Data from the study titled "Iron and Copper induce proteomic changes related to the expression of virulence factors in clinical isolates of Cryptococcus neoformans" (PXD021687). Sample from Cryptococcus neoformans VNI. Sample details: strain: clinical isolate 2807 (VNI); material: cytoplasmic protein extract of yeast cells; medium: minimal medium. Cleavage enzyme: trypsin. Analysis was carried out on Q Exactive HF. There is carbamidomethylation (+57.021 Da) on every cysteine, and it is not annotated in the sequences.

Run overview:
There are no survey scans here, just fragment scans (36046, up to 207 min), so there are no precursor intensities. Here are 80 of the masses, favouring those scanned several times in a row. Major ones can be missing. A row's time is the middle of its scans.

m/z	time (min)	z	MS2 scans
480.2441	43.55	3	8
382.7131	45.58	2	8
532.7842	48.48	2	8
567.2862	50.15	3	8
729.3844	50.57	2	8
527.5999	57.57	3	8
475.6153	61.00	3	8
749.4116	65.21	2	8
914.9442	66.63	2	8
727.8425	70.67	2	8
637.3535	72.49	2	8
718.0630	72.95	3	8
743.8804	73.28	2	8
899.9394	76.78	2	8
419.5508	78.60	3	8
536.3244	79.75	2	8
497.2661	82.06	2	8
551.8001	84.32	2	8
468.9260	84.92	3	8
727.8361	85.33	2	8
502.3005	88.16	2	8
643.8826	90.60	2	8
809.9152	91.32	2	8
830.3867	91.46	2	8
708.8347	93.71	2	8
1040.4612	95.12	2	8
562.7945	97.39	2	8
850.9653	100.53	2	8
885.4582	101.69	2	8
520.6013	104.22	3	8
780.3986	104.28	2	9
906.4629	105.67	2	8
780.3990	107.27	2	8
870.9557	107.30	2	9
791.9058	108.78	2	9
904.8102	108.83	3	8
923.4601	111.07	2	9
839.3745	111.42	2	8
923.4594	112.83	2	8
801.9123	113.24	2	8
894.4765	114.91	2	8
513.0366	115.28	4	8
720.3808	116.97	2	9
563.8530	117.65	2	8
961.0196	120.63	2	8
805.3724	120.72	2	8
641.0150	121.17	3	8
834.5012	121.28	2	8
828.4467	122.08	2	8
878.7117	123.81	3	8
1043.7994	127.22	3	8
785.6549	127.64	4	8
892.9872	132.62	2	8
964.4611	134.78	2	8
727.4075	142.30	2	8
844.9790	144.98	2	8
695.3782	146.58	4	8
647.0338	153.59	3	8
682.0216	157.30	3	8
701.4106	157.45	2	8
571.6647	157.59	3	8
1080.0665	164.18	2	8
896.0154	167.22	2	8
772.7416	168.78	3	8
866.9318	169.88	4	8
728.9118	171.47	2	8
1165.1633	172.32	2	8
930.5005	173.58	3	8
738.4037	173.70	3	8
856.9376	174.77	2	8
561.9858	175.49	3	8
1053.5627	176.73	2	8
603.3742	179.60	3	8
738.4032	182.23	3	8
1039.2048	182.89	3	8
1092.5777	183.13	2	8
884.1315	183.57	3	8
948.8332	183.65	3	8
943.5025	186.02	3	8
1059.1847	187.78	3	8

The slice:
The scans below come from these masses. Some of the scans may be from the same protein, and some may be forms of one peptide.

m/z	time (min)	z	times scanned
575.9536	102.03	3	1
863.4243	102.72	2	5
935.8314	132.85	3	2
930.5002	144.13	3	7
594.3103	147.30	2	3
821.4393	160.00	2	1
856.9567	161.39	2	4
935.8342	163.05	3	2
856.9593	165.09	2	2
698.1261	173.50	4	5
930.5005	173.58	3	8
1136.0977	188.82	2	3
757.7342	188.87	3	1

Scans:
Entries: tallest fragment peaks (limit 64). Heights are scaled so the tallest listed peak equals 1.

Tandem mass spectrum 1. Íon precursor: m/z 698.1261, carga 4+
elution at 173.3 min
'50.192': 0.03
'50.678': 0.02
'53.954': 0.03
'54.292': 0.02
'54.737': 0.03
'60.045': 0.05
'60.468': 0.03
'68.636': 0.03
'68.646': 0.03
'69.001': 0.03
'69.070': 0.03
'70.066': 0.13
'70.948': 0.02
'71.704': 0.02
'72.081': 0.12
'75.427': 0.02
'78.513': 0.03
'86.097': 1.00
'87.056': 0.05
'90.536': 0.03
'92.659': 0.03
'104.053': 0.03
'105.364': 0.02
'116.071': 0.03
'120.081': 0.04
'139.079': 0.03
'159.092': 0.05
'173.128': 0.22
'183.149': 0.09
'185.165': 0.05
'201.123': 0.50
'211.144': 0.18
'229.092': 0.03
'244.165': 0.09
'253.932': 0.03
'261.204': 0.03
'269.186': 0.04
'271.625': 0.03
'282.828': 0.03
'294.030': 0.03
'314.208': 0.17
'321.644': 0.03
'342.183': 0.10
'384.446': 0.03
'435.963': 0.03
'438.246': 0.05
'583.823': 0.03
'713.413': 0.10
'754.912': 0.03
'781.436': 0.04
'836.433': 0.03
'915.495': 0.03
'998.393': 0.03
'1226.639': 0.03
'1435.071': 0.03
Likeliest peptide: SLIPIMPWGSSIINNASINPFVGHPK, probability 60%
Protein: Glucose and ribitol dehydrogenase (CNAG_00984, J9VLN0), if the peptide is right
Annotation: 86.097 [imm(L/I)], 201.123 [b2], 173.128 [a2], 211.144 [internal-IP], 314.208 [b3], 70.066 [imm(P)], 72.081 [imm(V)], 342.183 [internal-PIM], 244.165 [y2], 183.149 [internal-IP-CO], 159.092 [imm(W)], 87.056 [imm(N)], 438.246 [y4], 60.045 [a1], 120.081 [imm(F)], 781.436 [y7], 583.823 [y11^2], 229.092 [internal-NN], 104.053 [imm(M)]

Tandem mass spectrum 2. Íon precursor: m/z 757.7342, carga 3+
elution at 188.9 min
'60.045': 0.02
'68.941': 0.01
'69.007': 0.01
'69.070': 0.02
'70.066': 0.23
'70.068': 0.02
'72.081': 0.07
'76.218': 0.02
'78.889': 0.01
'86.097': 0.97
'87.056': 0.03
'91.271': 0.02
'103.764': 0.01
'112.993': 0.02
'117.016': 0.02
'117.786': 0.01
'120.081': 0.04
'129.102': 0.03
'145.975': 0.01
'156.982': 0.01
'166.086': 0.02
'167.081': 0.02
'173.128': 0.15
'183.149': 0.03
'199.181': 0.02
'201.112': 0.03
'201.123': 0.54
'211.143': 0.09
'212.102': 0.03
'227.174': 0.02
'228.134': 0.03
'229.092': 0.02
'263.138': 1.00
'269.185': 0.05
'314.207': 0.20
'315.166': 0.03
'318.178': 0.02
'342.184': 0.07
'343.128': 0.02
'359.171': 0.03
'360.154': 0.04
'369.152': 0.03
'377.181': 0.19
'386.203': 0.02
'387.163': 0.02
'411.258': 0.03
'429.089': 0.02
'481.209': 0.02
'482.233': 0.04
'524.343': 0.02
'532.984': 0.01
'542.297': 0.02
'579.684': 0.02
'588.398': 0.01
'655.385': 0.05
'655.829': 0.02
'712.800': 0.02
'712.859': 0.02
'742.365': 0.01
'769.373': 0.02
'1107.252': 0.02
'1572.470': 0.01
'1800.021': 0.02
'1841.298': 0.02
Likeliest peptide: SLIPIMPWGSSIINNASINPF, probability 90%
Protein: Glucose and ribitol dehydrogenase (CNAG_00984, J9VLN0)
Annotation: 263.138 [y2], 86.097 [imm(L/I)], 201.123 [b2], 70.066 [imm(P)], 314.207 [b3], 377.181 [y3], 173.128 [a2], 211.143 [internal-IP], 342.184 [internal-PIM], 655.385 [b6], 360.154 [y3-NH3], 120.081 [imm(F)], 228.134 [internal-IN], 87.056 [imm(N)], 183.149 [internal-IP-CO], 359.171 [y3-H2O], 411.258 [b4], 315.166 [internal-SIN], 212.102 [internal-NP], 386.203 [internal-NASI], 524.343 [b5], 60.045 [a1], 387.163 [internal-NNAS], 229.092 [internal-NN], 227.174 [internal-LI], 199.181 [internal-LI-CO], 166.086 [y1]

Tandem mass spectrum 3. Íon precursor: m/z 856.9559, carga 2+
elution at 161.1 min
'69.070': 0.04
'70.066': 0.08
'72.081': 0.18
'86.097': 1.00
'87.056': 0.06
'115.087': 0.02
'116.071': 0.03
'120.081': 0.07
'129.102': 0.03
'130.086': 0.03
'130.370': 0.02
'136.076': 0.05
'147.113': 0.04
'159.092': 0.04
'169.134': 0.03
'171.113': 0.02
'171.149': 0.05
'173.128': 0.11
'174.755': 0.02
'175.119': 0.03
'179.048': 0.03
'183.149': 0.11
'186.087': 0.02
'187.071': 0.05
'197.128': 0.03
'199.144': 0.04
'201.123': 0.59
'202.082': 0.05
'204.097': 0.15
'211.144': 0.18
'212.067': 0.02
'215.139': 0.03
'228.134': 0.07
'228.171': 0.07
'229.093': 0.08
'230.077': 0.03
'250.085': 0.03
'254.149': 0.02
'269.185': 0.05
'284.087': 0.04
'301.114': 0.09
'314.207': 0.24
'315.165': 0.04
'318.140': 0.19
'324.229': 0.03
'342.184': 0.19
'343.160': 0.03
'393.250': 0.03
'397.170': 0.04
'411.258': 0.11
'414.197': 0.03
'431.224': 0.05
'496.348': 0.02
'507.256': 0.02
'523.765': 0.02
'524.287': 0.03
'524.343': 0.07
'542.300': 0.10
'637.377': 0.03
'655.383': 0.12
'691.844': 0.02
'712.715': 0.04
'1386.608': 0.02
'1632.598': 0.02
Against scan 2, the neutral mass is about 558.28 Da lighter. Recurring here: scan 2's b2, b3, b4, b5 and b6.
Likeliest peptide: SLIPIMPWGSSIINNA, probability 99%
Protein: Glucose and ribitol dehydrogenase (CNAG_00984, J9VLN0)
Annotation: 86.097 [imm(L/I)], 201.123 [b2], 314.207 [b3], 318.140 [y3], 342.184 [internal-PIM], 211.144 [internal-IP], 204.097 [y2], 655.383 [b6], 411.258 [b4], 183.149 [internal-IP-CO], 173.128 [a2], 301.114 [y3-NH3], 70.066 [imm(P)], 229.093 [internal-NN], 524.343 [b5], 228.134 [internal-IN], 87.056 [imm(N)], 187.071 [y2-NH3], 431.224 [y4], 159.092 [imm(W)], 393.250 [b4-H2O], 414.197 [y4-NH3], 637.377 [b6-H2O], 324.229 [internal-LIP], 496.348 [a5], 186.087 [y2-H2O]

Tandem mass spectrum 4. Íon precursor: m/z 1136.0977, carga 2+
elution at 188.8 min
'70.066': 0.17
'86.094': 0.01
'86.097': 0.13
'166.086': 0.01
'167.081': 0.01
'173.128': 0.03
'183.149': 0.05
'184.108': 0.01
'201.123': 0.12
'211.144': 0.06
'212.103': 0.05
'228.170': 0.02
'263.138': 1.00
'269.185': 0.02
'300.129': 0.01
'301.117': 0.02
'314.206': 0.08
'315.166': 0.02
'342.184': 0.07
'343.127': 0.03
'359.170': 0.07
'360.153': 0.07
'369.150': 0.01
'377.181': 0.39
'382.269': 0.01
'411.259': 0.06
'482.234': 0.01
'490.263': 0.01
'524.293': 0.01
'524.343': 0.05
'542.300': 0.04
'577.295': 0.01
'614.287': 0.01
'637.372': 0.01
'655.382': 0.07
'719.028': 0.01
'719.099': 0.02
The same neutral mass as scan 2, at another charge and at about the same time. Shared peaks include that scan's b2, b3, b4, b5, b6, y1, y2 and y3.
Likeliest peptide: SLIPIMPWGSSIINNASINPF, probability 99%
Protein: Glucose and ribitol dehydrogenase (CNAG_00984, J9VLN0)
Annotation: 263.138 [y2], 377.181 [y3], 70.066 [imm(P)], 86.097 [imm(L/I)], 201.123 [b2], 314.206 [b3], 360.153 [y3-NH3], 359.170 [y3-H2O], 655.382 [b6], 342.184 [internal-PIM], 411.259 [b4], 211.144 [internal-IP], 183.149 [internal-IP-CO], 524.343 [b5], 212.103 [internal-NP], 173.128 [a2], 315.166 [internal-SIN], 184.108 [internal-NP-CO], 166.086 [y1], 490.263 [y4], 300.129 [internal-NNA], 637.372 [b6-H2O], 577.295 [y5]

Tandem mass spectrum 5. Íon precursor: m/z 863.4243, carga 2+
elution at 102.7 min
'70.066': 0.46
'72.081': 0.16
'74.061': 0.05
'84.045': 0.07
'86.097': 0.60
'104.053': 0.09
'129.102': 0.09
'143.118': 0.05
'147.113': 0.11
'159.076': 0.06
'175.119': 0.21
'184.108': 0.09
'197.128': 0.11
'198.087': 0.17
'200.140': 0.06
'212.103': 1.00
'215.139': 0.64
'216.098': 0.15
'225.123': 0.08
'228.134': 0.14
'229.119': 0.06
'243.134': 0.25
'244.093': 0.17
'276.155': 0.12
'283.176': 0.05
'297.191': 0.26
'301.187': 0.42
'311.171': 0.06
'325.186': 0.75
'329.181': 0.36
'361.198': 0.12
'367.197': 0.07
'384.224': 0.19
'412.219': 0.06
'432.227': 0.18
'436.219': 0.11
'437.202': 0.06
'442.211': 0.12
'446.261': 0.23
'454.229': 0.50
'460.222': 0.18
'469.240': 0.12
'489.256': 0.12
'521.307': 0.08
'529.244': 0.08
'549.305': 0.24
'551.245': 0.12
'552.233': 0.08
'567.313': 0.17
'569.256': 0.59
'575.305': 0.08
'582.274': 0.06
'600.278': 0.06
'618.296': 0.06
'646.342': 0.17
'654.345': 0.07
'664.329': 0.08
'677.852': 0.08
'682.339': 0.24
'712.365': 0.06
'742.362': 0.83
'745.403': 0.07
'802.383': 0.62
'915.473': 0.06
Likeliest peptide: EIPNIEDLPSEQWR, probability 99%
Protein: Glucose and ribitol dehydrogenase (CNAG_00984, J9VLN0)
Annotation: 212.103 [internal-PN], 742.362 [y12^2], 325.186 [internal-IPN], 215.139 [a2], 802.383 [y6], 86.097 [imm(L/I)], 569.256 [internal-PNIED], 454.229 [b4], 70.066 [imm(P)], 243.134 [b2], 549.305 [b5-H2O], 682.339 [internal-PNIEDL], 175.119 [y1], 567.313 [b5], 228.134 [internal-NI], 361.198 [y2], 489.256 [y3], 436.219 [b4-H2O], 184.108 [internal-PN-CO], 225.123 [b2-H2O], 84.045 [imm(E-H2O)], 229.119 [internal-DL], 618.296 [y4], 200.140 [internal-NI-CO], 437.202 [b4-NH3], 915.473 [y7]

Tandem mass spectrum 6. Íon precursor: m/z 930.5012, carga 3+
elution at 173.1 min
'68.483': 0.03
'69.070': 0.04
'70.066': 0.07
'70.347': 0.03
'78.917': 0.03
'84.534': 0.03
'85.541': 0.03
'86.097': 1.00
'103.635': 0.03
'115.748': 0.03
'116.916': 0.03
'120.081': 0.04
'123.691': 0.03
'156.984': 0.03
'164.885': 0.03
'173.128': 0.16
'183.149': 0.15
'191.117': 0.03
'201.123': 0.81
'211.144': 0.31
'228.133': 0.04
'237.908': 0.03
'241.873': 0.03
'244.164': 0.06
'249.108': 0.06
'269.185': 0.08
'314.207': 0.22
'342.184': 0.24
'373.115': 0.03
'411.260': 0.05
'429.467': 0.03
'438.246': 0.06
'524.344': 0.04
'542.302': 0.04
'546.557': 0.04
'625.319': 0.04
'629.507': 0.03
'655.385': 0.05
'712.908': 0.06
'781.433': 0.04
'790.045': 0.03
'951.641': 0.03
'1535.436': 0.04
Against scan 4, the neutral mass is about 518.30 Da heavier. Recurring here: that scan's b2, b3, b4, b5 and b6. Moved by the same mass: scan 4's y2 to 781.433 (y7 here).
Likeliest peptide: SLIPIMPWGSSIINNASINPFVGHPK, probability 90%
Protein: Glucose and ribitol dehydrogenase (CNAG_00984, J9VLN0)
Annotation: 86.097 [imm(L/I)], 201.123 [b2], 211.144 [internal-IP], 342.184 [internal-PIM], 314.207 [b3], 173.128 [a2], 183.149 [internal-IP-CO], 70.066 [imm(P)], 244.164 [y2], 438.246 [y4], 655.385 [b6], 411.260 [b4], 228.133 [internal-IN], 524.344 [b5], 625.319 [internal-PIMPW], 781.433 [y7], 120.081 [imm(F)], 191.117 [y3^2]

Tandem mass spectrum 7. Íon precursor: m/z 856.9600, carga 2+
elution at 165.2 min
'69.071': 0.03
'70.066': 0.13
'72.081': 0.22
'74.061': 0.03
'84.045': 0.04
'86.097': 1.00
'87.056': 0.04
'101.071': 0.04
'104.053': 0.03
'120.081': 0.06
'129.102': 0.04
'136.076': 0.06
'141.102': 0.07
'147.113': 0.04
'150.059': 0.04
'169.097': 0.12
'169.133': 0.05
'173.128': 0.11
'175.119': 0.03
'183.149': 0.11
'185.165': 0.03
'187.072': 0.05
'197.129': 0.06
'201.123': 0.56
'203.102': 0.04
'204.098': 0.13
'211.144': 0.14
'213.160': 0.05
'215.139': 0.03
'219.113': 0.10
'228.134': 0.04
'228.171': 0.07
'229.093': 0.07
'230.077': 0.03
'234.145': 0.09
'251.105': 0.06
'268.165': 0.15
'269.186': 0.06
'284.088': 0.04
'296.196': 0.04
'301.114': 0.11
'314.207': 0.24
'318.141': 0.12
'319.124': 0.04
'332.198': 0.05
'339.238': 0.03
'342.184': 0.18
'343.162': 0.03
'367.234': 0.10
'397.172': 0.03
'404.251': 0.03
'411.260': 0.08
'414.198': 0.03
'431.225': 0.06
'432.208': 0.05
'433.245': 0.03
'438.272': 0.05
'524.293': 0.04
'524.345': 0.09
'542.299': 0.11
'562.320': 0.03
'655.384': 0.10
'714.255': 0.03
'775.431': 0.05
The same precursor as scan 3, but 4 min later. Shared peaks include that scan's b2, b3, b4, b5, b6, y2, y3 and y4.
Likeliest peptide: SLIPIMPWGSSIINNA, probability 99%
Protein: Glucose and ribitol dehydrogenase (CNAG_00984, J9VLN0)
Annotation: 86.097 [imm(L/I)], 201.123 [b2], 314.207 [b3], 342.184 [internal-PIM], 211.144 [internal-IP], 70.066 [imm(P)], 204.098 [y2], 318.141 [y3], 301.114 [y3-NH3], 183.149 [internal-IP-CO], 173.128 [a2], 655.384 [b6], 524.345 [b5], 411.260 [b4], 229.093 [internal-NN], 431.225 [y4], 187.072 [y2-NH3], 296.196 [b3-H2O], 228.134 [internal-IN], 87.056 [imm(N)], 104.053 [imm(M)], 414.198 [y4-NH3]

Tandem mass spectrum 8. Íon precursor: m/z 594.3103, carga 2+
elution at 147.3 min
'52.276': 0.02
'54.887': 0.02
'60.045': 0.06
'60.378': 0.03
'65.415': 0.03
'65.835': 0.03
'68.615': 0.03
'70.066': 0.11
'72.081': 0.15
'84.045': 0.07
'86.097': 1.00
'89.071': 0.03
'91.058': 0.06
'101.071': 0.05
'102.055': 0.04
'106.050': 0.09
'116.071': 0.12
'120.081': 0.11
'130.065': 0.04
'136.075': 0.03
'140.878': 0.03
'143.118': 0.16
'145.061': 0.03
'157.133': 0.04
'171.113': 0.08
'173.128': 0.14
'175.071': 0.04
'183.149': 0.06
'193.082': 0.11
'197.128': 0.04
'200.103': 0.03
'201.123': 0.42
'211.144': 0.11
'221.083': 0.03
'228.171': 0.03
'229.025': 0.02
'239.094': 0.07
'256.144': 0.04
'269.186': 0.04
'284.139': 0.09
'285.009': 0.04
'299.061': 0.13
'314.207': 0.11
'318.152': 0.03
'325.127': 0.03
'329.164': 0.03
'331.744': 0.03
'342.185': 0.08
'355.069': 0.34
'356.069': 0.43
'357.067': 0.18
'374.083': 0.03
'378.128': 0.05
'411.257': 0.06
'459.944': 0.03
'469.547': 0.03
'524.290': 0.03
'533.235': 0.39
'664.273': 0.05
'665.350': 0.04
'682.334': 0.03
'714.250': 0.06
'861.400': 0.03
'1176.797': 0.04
Relative to scan 3, this peptide measures about 525.29 Da lighter. Shared peaks include scan 3's b2, b3 and b4.
Likeliest peptide: SLIPIMPWGSS, probability 99%
Protein: Glucose and ribitol dehydrogenase (CNAG_00984, J9VLN0)
Annotation: 86.097 [imm(L/I)], 201.123 [b2], 533.235 [y5], 173.128 [a2], 314.207 [b3], 211.144 [internal-IP], 70.066 [imm(P)], 193.082 [y2], 106.050 [y1], 284.139 [internal-PW], 342.185 [internal-PIM], 183.149 [internal-IP-CO], 411.257 [b4], 60.045 [a1], 664.273 [y6], 175.071 [y2-H2O], 256.144 [internal-PW-CO], 682.334 [internal-PIMPWG], 145.061 [internal-GS]

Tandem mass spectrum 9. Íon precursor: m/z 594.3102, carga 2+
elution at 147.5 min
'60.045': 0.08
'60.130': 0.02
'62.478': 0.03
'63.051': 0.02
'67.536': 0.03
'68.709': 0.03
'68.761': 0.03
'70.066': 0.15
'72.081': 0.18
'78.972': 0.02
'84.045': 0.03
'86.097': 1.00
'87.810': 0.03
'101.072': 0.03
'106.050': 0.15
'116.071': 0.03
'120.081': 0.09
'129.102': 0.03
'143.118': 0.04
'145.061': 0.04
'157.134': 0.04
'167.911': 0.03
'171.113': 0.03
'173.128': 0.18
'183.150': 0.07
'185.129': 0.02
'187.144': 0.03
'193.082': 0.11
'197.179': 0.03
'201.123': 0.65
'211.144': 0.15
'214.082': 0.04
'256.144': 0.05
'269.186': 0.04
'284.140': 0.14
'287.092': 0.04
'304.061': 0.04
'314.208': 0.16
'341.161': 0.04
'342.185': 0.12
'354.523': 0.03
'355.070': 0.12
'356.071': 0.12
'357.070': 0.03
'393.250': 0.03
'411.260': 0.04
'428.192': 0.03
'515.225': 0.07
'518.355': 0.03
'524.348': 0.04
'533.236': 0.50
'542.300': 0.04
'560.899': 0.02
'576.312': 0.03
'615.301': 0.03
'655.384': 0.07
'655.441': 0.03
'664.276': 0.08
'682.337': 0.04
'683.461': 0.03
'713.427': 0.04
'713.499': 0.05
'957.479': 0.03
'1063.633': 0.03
The same precursor as scan 8 and at about the same time. The peaks in common include that scan's b2, b3, b4, y1, y2, y5 and y6.
Likeliest peptide: SLIPIMPWGSS, probability 99%
Protein: Glucose and ribitol dehydrogenase (CNAG_00984, J9VLN0)
Annotation: 86.097 [imm(L/I)], 201.123 [b2], 533.236 [y5], 173.128 [a2], 314.208 [b3], 70.066 [imm(P)], 211.144 [internal-IP], 106.050 [y1], 284.140 [internal-PW], 342.185 [internal-PIM], 193.082 [y2], 664.276 [y6], 60.045 [a1], 183.150 [internal-IP-CO], 515.225 [y5-H2O], 655.384 [b6], 256.144 [internal-PW-CO], 682.337 [internal-PIMPWG], 145.061 [internal-GS], 411.260 [b4], 524.348 [b5], 341.161 [internal-PWG], 428.192 [internal-PWGS], 393.250 [b4-H2O]

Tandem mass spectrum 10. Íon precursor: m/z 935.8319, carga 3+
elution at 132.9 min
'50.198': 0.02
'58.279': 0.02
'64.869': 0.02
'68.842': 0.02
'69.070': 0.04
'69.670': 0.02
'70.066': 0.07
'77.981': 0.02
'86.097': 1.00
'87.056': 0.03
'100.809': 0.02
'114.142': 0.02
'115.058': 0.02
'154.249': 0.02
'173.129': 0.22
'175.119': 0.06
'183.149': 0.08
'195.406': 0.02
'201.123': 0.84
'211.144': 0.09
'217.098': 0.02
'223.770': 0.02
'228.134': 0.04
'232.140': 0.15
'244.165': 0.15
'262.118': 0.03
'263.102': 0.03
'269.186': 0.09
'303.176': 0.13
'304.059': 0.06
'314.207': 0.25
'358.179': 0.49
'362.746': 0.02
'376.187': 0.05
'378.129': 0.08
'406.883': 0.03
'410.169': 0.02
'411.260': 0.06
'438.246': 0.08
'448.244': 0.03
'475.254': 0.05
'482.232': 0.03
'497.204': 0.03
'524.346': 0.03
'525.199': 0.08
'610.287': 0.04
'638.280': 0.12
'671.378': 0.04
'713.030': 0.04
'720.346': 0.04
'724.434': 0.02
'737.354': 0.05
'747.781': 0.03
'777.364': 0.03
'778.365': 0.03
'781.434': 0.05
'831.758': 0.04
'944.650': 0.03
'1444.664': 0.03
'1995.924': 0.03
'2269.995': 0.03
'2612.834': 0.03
Compared with scan 6, the neutral mass is about 15.99 Da heavier. The peaks in common include that scan's b2, b3, b4, b5, y2, y4 and y7. Shifted by that mass: scan 6's b6 to 671.378.
Likeliest peptide: SLIPIM[Oxidation]PWGSSIINNASINPFVGHPK, probability 90%
Protein: Glucose and ribitol dehydrogenase (CNAG_00984, J9VLN0)
Annotation: 86.097 [imm(L/I)], 201.123 [b2], 358.179 [internal-PIM[Oxidation]], 314.207 [b3], 173.129 [a2], 244.165 [y2], 211.144 [internal-IP], 183.149 [internal-IP-CO], 438.246 [y4], 70.066 [imm(P)], 411.260 [b4], 781.434 [y7], 228.134 [internal-IN], 671.378 [b6], 448.244 [y8^2], 524.346 [b5], 87.056 [imm(N)]

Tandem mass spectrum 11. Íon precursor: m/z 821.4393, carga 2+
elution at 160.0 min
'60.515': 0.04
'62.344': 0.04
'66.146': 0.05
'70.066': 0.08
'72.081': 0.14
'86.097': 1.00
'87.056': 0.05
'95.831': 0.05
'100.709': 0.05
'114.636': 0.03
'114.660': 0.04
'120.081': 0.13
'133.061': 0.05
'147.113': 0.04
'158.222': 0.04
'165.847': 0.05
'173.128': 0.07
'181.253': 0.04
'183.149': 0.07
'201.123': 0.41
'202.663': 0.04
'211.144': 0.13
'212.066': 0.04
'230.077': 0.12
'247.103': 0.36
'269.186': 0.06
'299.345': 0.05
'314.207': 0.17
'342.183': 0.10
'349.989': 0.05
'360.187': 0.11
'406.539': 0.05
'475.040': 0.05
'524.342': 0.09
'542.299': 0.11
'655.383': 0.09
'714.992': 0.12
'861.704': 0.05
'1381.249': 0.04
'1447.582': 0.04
Against scan 3, the neutral mass is about 71.03 Da lighter. Recurring here: that scan's b2, b3, b5 and b6. Moved by the same mass: that scan's y2 to 133.061 (y1 here), y3 to 247.103 (y2 here), y4 to 360.187 (y3 here).
Likeliest peptide: SLIPIMPWGSSIINN, probability 99%
Protein: Glucose and ribitol dehydrogenase (CNAG_00984, J9VLN0)
Annotation: 86.097 [imm(L/I)], 201.123 [b2], 247.103 [y2], 314.207 [b3], 211.144 [internal-IP], 230.077 [y2-NH3], 360.187 [y3], 342.183 [internal-PIM], 524.342 [b5], 655.383 [b6], 70.066 [imm(P)], 173.128 [a2], 183.149 [internal-IP-CO], 133.061 [y1], 87.056 [imm(N)]

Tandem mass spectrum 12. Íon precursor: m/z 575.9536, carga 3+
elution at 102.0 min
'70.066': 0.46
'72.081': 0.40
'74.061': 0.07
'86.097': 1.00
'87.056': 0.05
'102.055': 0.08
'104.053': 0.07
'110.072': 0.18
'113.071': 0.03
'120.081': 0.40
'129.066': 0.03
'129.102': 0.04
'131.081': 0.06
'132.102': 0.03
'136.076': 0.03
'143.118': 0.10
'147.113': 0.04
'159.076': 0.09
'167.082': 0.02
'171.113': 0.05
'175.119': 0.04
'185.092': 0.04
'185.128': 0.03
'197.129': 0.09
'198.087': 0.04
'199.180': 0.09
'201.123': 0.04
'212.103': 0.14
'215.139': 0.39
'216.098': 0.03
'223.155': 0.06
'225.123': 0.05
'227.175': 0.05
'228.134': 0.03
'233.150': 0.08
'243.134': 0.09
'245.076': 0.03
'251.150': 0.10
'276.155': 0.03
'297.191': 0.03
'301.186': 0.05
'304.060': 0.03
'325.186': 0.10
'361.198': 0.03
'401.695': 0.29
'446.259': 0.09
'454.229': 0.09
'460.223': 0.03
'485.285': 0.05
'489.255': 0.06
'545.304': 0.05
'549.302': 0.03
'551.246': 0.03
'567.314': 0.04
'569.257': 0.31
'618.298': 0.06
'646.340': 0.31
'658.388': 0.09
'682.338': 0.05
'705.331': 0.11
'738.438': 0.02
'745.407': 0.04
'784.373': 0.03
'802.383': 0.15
Same neutral mass as scan 5, in a different charge state. Shared peaks include scan 5's b2, b4, b5, y1, y2, y3, y4 and y6.
Likeliest peptide: EIPNIEDLPSEQWR, probability 99%
Protein: Glucose and ribitol dehydrogenase (CNAG_00984, J9VLN0)
Annotation: 86.097 [imm(L/I)], 70.066 [imm(P)], 215.139 [a2], 569.257 [internal-PNIED], 401.695 [y6^2], 802.383 [y6], 212.103 [internal-PN], 705.331 [y5], 325.186 [internal-IPN], 454.229 [b4], 243.134 [b2], 102.055 [a1], 618.298 [y4], 489.255 [y3], 225.123 [b2-H2O], 87.056 [imm(N)], 682.338 [internal-PNIEDL], 185.092 [internal-PS], 567.314 [b5], 175.119 [y1], 228.134 [internal-NI], 784.373 [y6-H2O], 549.302 [b5-H2O], 245.076 [internal-ED], 361.198 [y2], 167.082 [internal-PS-H2O]

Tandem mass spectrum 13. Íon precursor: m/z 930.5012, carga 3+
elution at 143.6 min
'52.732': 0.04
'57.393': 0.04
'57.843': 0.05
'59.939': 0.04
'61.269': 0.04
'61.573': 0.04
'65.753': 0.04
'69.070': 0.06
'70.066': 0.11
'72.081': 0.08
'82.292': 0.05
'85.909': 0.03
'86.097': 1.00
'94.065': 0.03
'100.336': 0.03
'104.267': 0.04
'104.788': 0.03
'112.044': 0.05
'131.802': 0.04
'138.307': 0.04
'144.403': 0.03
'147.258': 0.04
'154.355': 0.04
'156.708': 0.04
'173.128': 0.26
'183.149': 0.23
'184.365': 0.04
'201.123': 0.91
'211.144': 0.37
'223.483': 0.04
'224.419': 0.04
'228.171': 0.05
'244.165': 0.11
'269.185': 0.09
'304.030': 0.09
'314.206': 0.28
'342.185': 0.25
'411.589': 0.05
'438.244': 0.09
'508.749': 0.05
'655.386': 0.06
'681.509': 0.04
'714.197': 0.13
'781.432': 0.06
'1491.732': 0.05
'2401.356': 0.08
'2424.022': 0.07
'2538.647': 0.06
The same precursor as scan 6, but 30 min earlier. Shared peaks include scan 6's b2, b3, b6, y2, y4 and y7.
Likeliest peptide: SLIPIMPWGSSIINNASINPFVGHPK, probability 60%
Protein: Glucose and ribitol dehydrogenase (CNAG_00984, J9VLN0), if the peptide is right
Annotation: 86.097 [imm(L/I)], 201.123 [b2], 211.144 [internal-IP], 314.206 [b3], 173.128 [a2], 342.185 [internal-PIM], 183.149 [internal-IP-CO], 244.165 [y2], 70.066 [imm(P)], 438.244 [y4], 72.081 [imm(V)], 781.432 [y7], 655.386 [b6]

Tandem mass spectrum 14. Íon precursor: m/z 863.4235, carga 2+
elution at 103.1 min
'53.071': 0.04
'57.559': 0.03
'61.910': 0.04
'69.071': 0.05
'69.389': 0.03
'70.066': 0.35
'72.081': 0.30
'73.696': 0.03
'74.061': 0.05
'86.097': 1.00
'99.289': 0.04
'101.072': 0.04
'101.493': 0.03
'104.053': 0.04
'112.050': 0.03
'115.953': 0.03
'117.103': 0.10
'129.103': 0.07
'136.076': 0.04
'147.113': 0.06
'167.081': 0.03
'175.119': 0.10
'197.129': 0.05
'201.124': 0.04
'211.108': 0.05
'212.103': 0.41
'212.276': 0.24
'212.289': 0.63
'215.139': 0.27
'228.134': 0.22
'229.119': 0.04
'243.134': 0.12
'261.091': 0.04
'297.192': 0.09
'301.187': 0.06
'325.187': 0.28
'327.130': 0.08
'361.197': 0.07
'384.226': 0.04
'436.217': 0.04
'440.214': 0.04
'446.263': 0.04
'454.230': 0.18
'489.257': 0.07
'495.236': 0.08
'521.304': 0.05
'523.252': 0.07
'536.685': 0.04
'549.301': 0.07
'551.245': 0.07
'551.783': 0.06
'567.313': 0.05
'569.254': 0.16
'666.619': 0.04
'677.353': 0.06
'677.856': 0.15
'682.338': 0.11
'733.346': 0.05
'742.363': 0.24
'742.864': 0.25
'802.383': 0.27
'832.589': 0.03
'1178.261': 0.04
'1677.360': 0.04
The same precursor as scan 5 and at about the same time. Shared peaks include scan 5's b2, b4, b5, y1, y2, y3, y6 and y12^2.
Likeliest peptide: EIPNIEDLPSEQWR, probability 99%
Protein: Glucose and ribitol dehydrogenase (CNAG_00984, J9VLN0)
Annotation: 86.097 [imm(L/I)], 70.066 [imm(P)], 325.187 [internal-IPN], 215.139 [a2], 802.383 [y6], 742.864 [y12^2+i], 742.363 [y12^2], 454.230 [b4], 569.254 [internal-PNIED], 243.134 [b2], 682.338 [internal-PNIEDL], 175.119 [y1], 489.257 [y3], 361.197 [y2], 549.301 [b5-H2O], 567.313 [b5], 101.072 [imm(Q)], 436.217 [b4-H2O]

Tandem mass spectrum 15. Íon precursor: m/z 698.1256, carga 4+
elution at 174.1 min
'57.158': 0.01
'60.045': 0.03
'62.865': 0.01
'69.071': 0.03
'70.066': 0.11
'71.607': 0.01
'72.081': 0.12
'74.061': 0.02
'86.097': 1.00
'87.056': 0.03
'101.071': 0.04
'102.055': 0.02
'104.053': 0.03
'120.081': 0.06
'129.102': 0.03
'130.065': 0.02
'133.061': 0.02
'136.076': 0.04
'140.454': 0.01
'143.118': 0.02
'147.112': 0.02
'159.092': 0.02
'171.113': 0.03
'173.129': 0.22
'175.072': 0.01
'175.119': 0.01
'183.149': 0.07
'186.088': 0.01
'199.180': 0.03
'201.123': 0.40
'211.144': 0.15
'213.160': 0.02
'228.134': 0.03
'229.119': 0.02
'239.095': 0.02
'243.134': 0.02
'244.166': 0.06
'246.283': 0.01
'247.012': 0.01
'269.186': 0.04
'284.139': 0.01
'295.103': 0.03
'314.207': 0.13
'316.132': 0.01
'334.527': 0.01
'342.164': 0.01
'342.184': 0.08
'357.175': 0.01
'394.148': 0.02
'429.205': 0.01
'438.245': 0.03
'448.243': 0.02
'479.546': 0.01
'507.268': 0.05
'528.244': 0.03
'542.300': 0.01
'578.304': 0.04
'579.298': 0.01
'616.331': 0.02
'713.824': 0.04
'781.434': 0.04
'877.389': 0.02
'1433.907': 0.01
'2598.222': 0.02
Same neutral mass as scan 6, in a different charge state. Recurring here: scan 6's b2, b3, y2, y4 and y7.
Likeliest peptide: SLIPIMPWGSSIINNASINPFVGHPK, probability 90%
Protein: Glucose and ribitol dehydrogenase (CNAG_00984, J9VLN0)
Annotation: 86.097 [imm(L/I)], 201.123 [b2], 173.129 [a2], 211.144 [internal-IP], 314.207 [b3], 72.081 [imm(V)], 70.066 [imm(P)], 342.184 [internal-PIM], 183.149 [internal-IP-CO], 120.081 [imm(F)], 244.166 [y2], 781.434 [y7], 438.245 [y4], 87.056 [imm(N)], 104.053 [imm(M)], 60.045 [a1], 228.134 [internal-IN], 129.102 [y1-H2O], 159.092 [imm(W)], 147.112 [y1], 448.243 [y8^2], 74.061 [y1^2], 175.072 [internal-SS], 284.139 [internal-PW], 186.088 [internal-NA]

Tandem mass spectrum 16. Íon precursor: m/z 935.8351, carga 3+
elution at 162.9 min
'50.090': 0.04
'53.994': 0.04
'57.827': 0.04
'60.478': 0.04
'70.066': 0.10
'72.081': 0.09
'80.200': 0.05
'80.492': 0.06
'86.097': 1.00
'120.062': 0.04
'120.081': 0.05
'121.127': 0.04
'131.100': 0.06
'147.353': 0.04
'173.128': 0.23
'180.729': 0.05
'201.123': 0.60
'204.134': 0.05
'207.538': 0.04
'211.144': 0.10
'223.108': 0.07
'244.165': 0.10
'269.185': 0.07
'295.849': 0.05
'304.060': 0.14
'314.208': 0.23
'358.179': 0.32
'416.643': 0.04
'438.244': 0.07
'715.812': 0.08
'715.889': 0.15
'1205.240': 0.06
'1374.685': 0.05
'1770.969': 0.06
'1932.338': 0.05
Same precursor as scan 10, but 30 min later. Recurring here: that scan's b2, b3, y2 and y4.
Likeliest peptide: SLIPIM[Oxidation]PWGSSIINNASINPFVGHPK, probability 60%
Protein: Glucose and ribitol dehydrogenase (CNAG_00984, J9VLN0), if the peptide is right
Annotation: 86.097 [imm(L/I)], 201.123 [b2], 358.179 [internal-PIM[Oxidation]], 314.208 [b3], 173.128 [a2], 70.066 [imm(P)], 244.165 [y2], 211.144 [internal-IP], 72.081 [imm(V)], 438.244 [y4], 120.081 [imm(F)]

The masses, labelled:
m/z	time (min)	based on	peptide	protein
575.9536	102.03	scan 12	EIPNIEDLPSEQWR	Glucose and ribitol dehydrogenase (J9VLN0)
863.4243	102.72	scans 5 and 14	EIPNIEDLPSEQWR	Glucose and ribitol dehydrogenase (J9VLN0)
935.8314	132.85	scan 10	SLIPIM[Oxidation]PWGSSIINNASINPFVGHPK	Glucose and ribitol dehydrogenase (J9VLN0)
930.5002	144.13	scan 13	SLIPIMPWGSSIINNASINPFVGHPK (uncertain)	Glucose and ribitol dehydrogenase (J9VLN0), if the peptide is right
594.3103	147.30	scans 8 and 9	SLIPIMPWGSS	Glucose and ribitol dehydrogenase (J9VLN0)
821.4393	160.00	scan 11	SLIPIMPWGSSIINN	Glucose and ribitol dehydrogenase (J9VLN0)
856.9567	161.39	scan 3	SLIPIMPWGSSIINNA	Glucose and ribitol dehydrogenase (J9VLN0)
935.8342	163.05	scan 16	SLIPIM[Oxidation]PWGSSIINNASINPFVGHPK (uncertain)	Glucose and ribitol dehydrogenase (J9VLN0), if the peptide is right
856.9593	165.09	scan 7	SLIPIMPWGSSIINNA	Glucose and ribitol dehydrogenase (J9VLN0)
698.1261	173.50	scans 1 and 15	SLIPIMPWGSSIINNASINPFVGHPK	Glucose and ribitol dehydrogenase (J9VLN0)
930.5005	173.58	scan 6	SLIPIMPWGSSIINNASINPFVGHPK	Glucose and ribitol dehydrogenase (J9VLN0)
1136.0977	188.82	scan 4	SLIPIMPWGSSIINNASINPF	Glucose and ribitol dehydrogenase (J9VLN0)
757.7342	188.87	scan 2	SLIPIMPWGSSIINNASINPF	Glucose and ribitol dehydrogenase (J9VLN0)

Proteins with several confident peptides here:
- Scans 2, 3, 4, 5, 6, 7, 8, 9, 10, 11, 12, 14 and 15: 6 peptides of Glucose and ribitol dehydrogenase (CNAG_00984, J9VLN0). These scans cover residues 153-166 and 182-207 of its 305 residues. Scans 1, 13 and 16 may belong here too.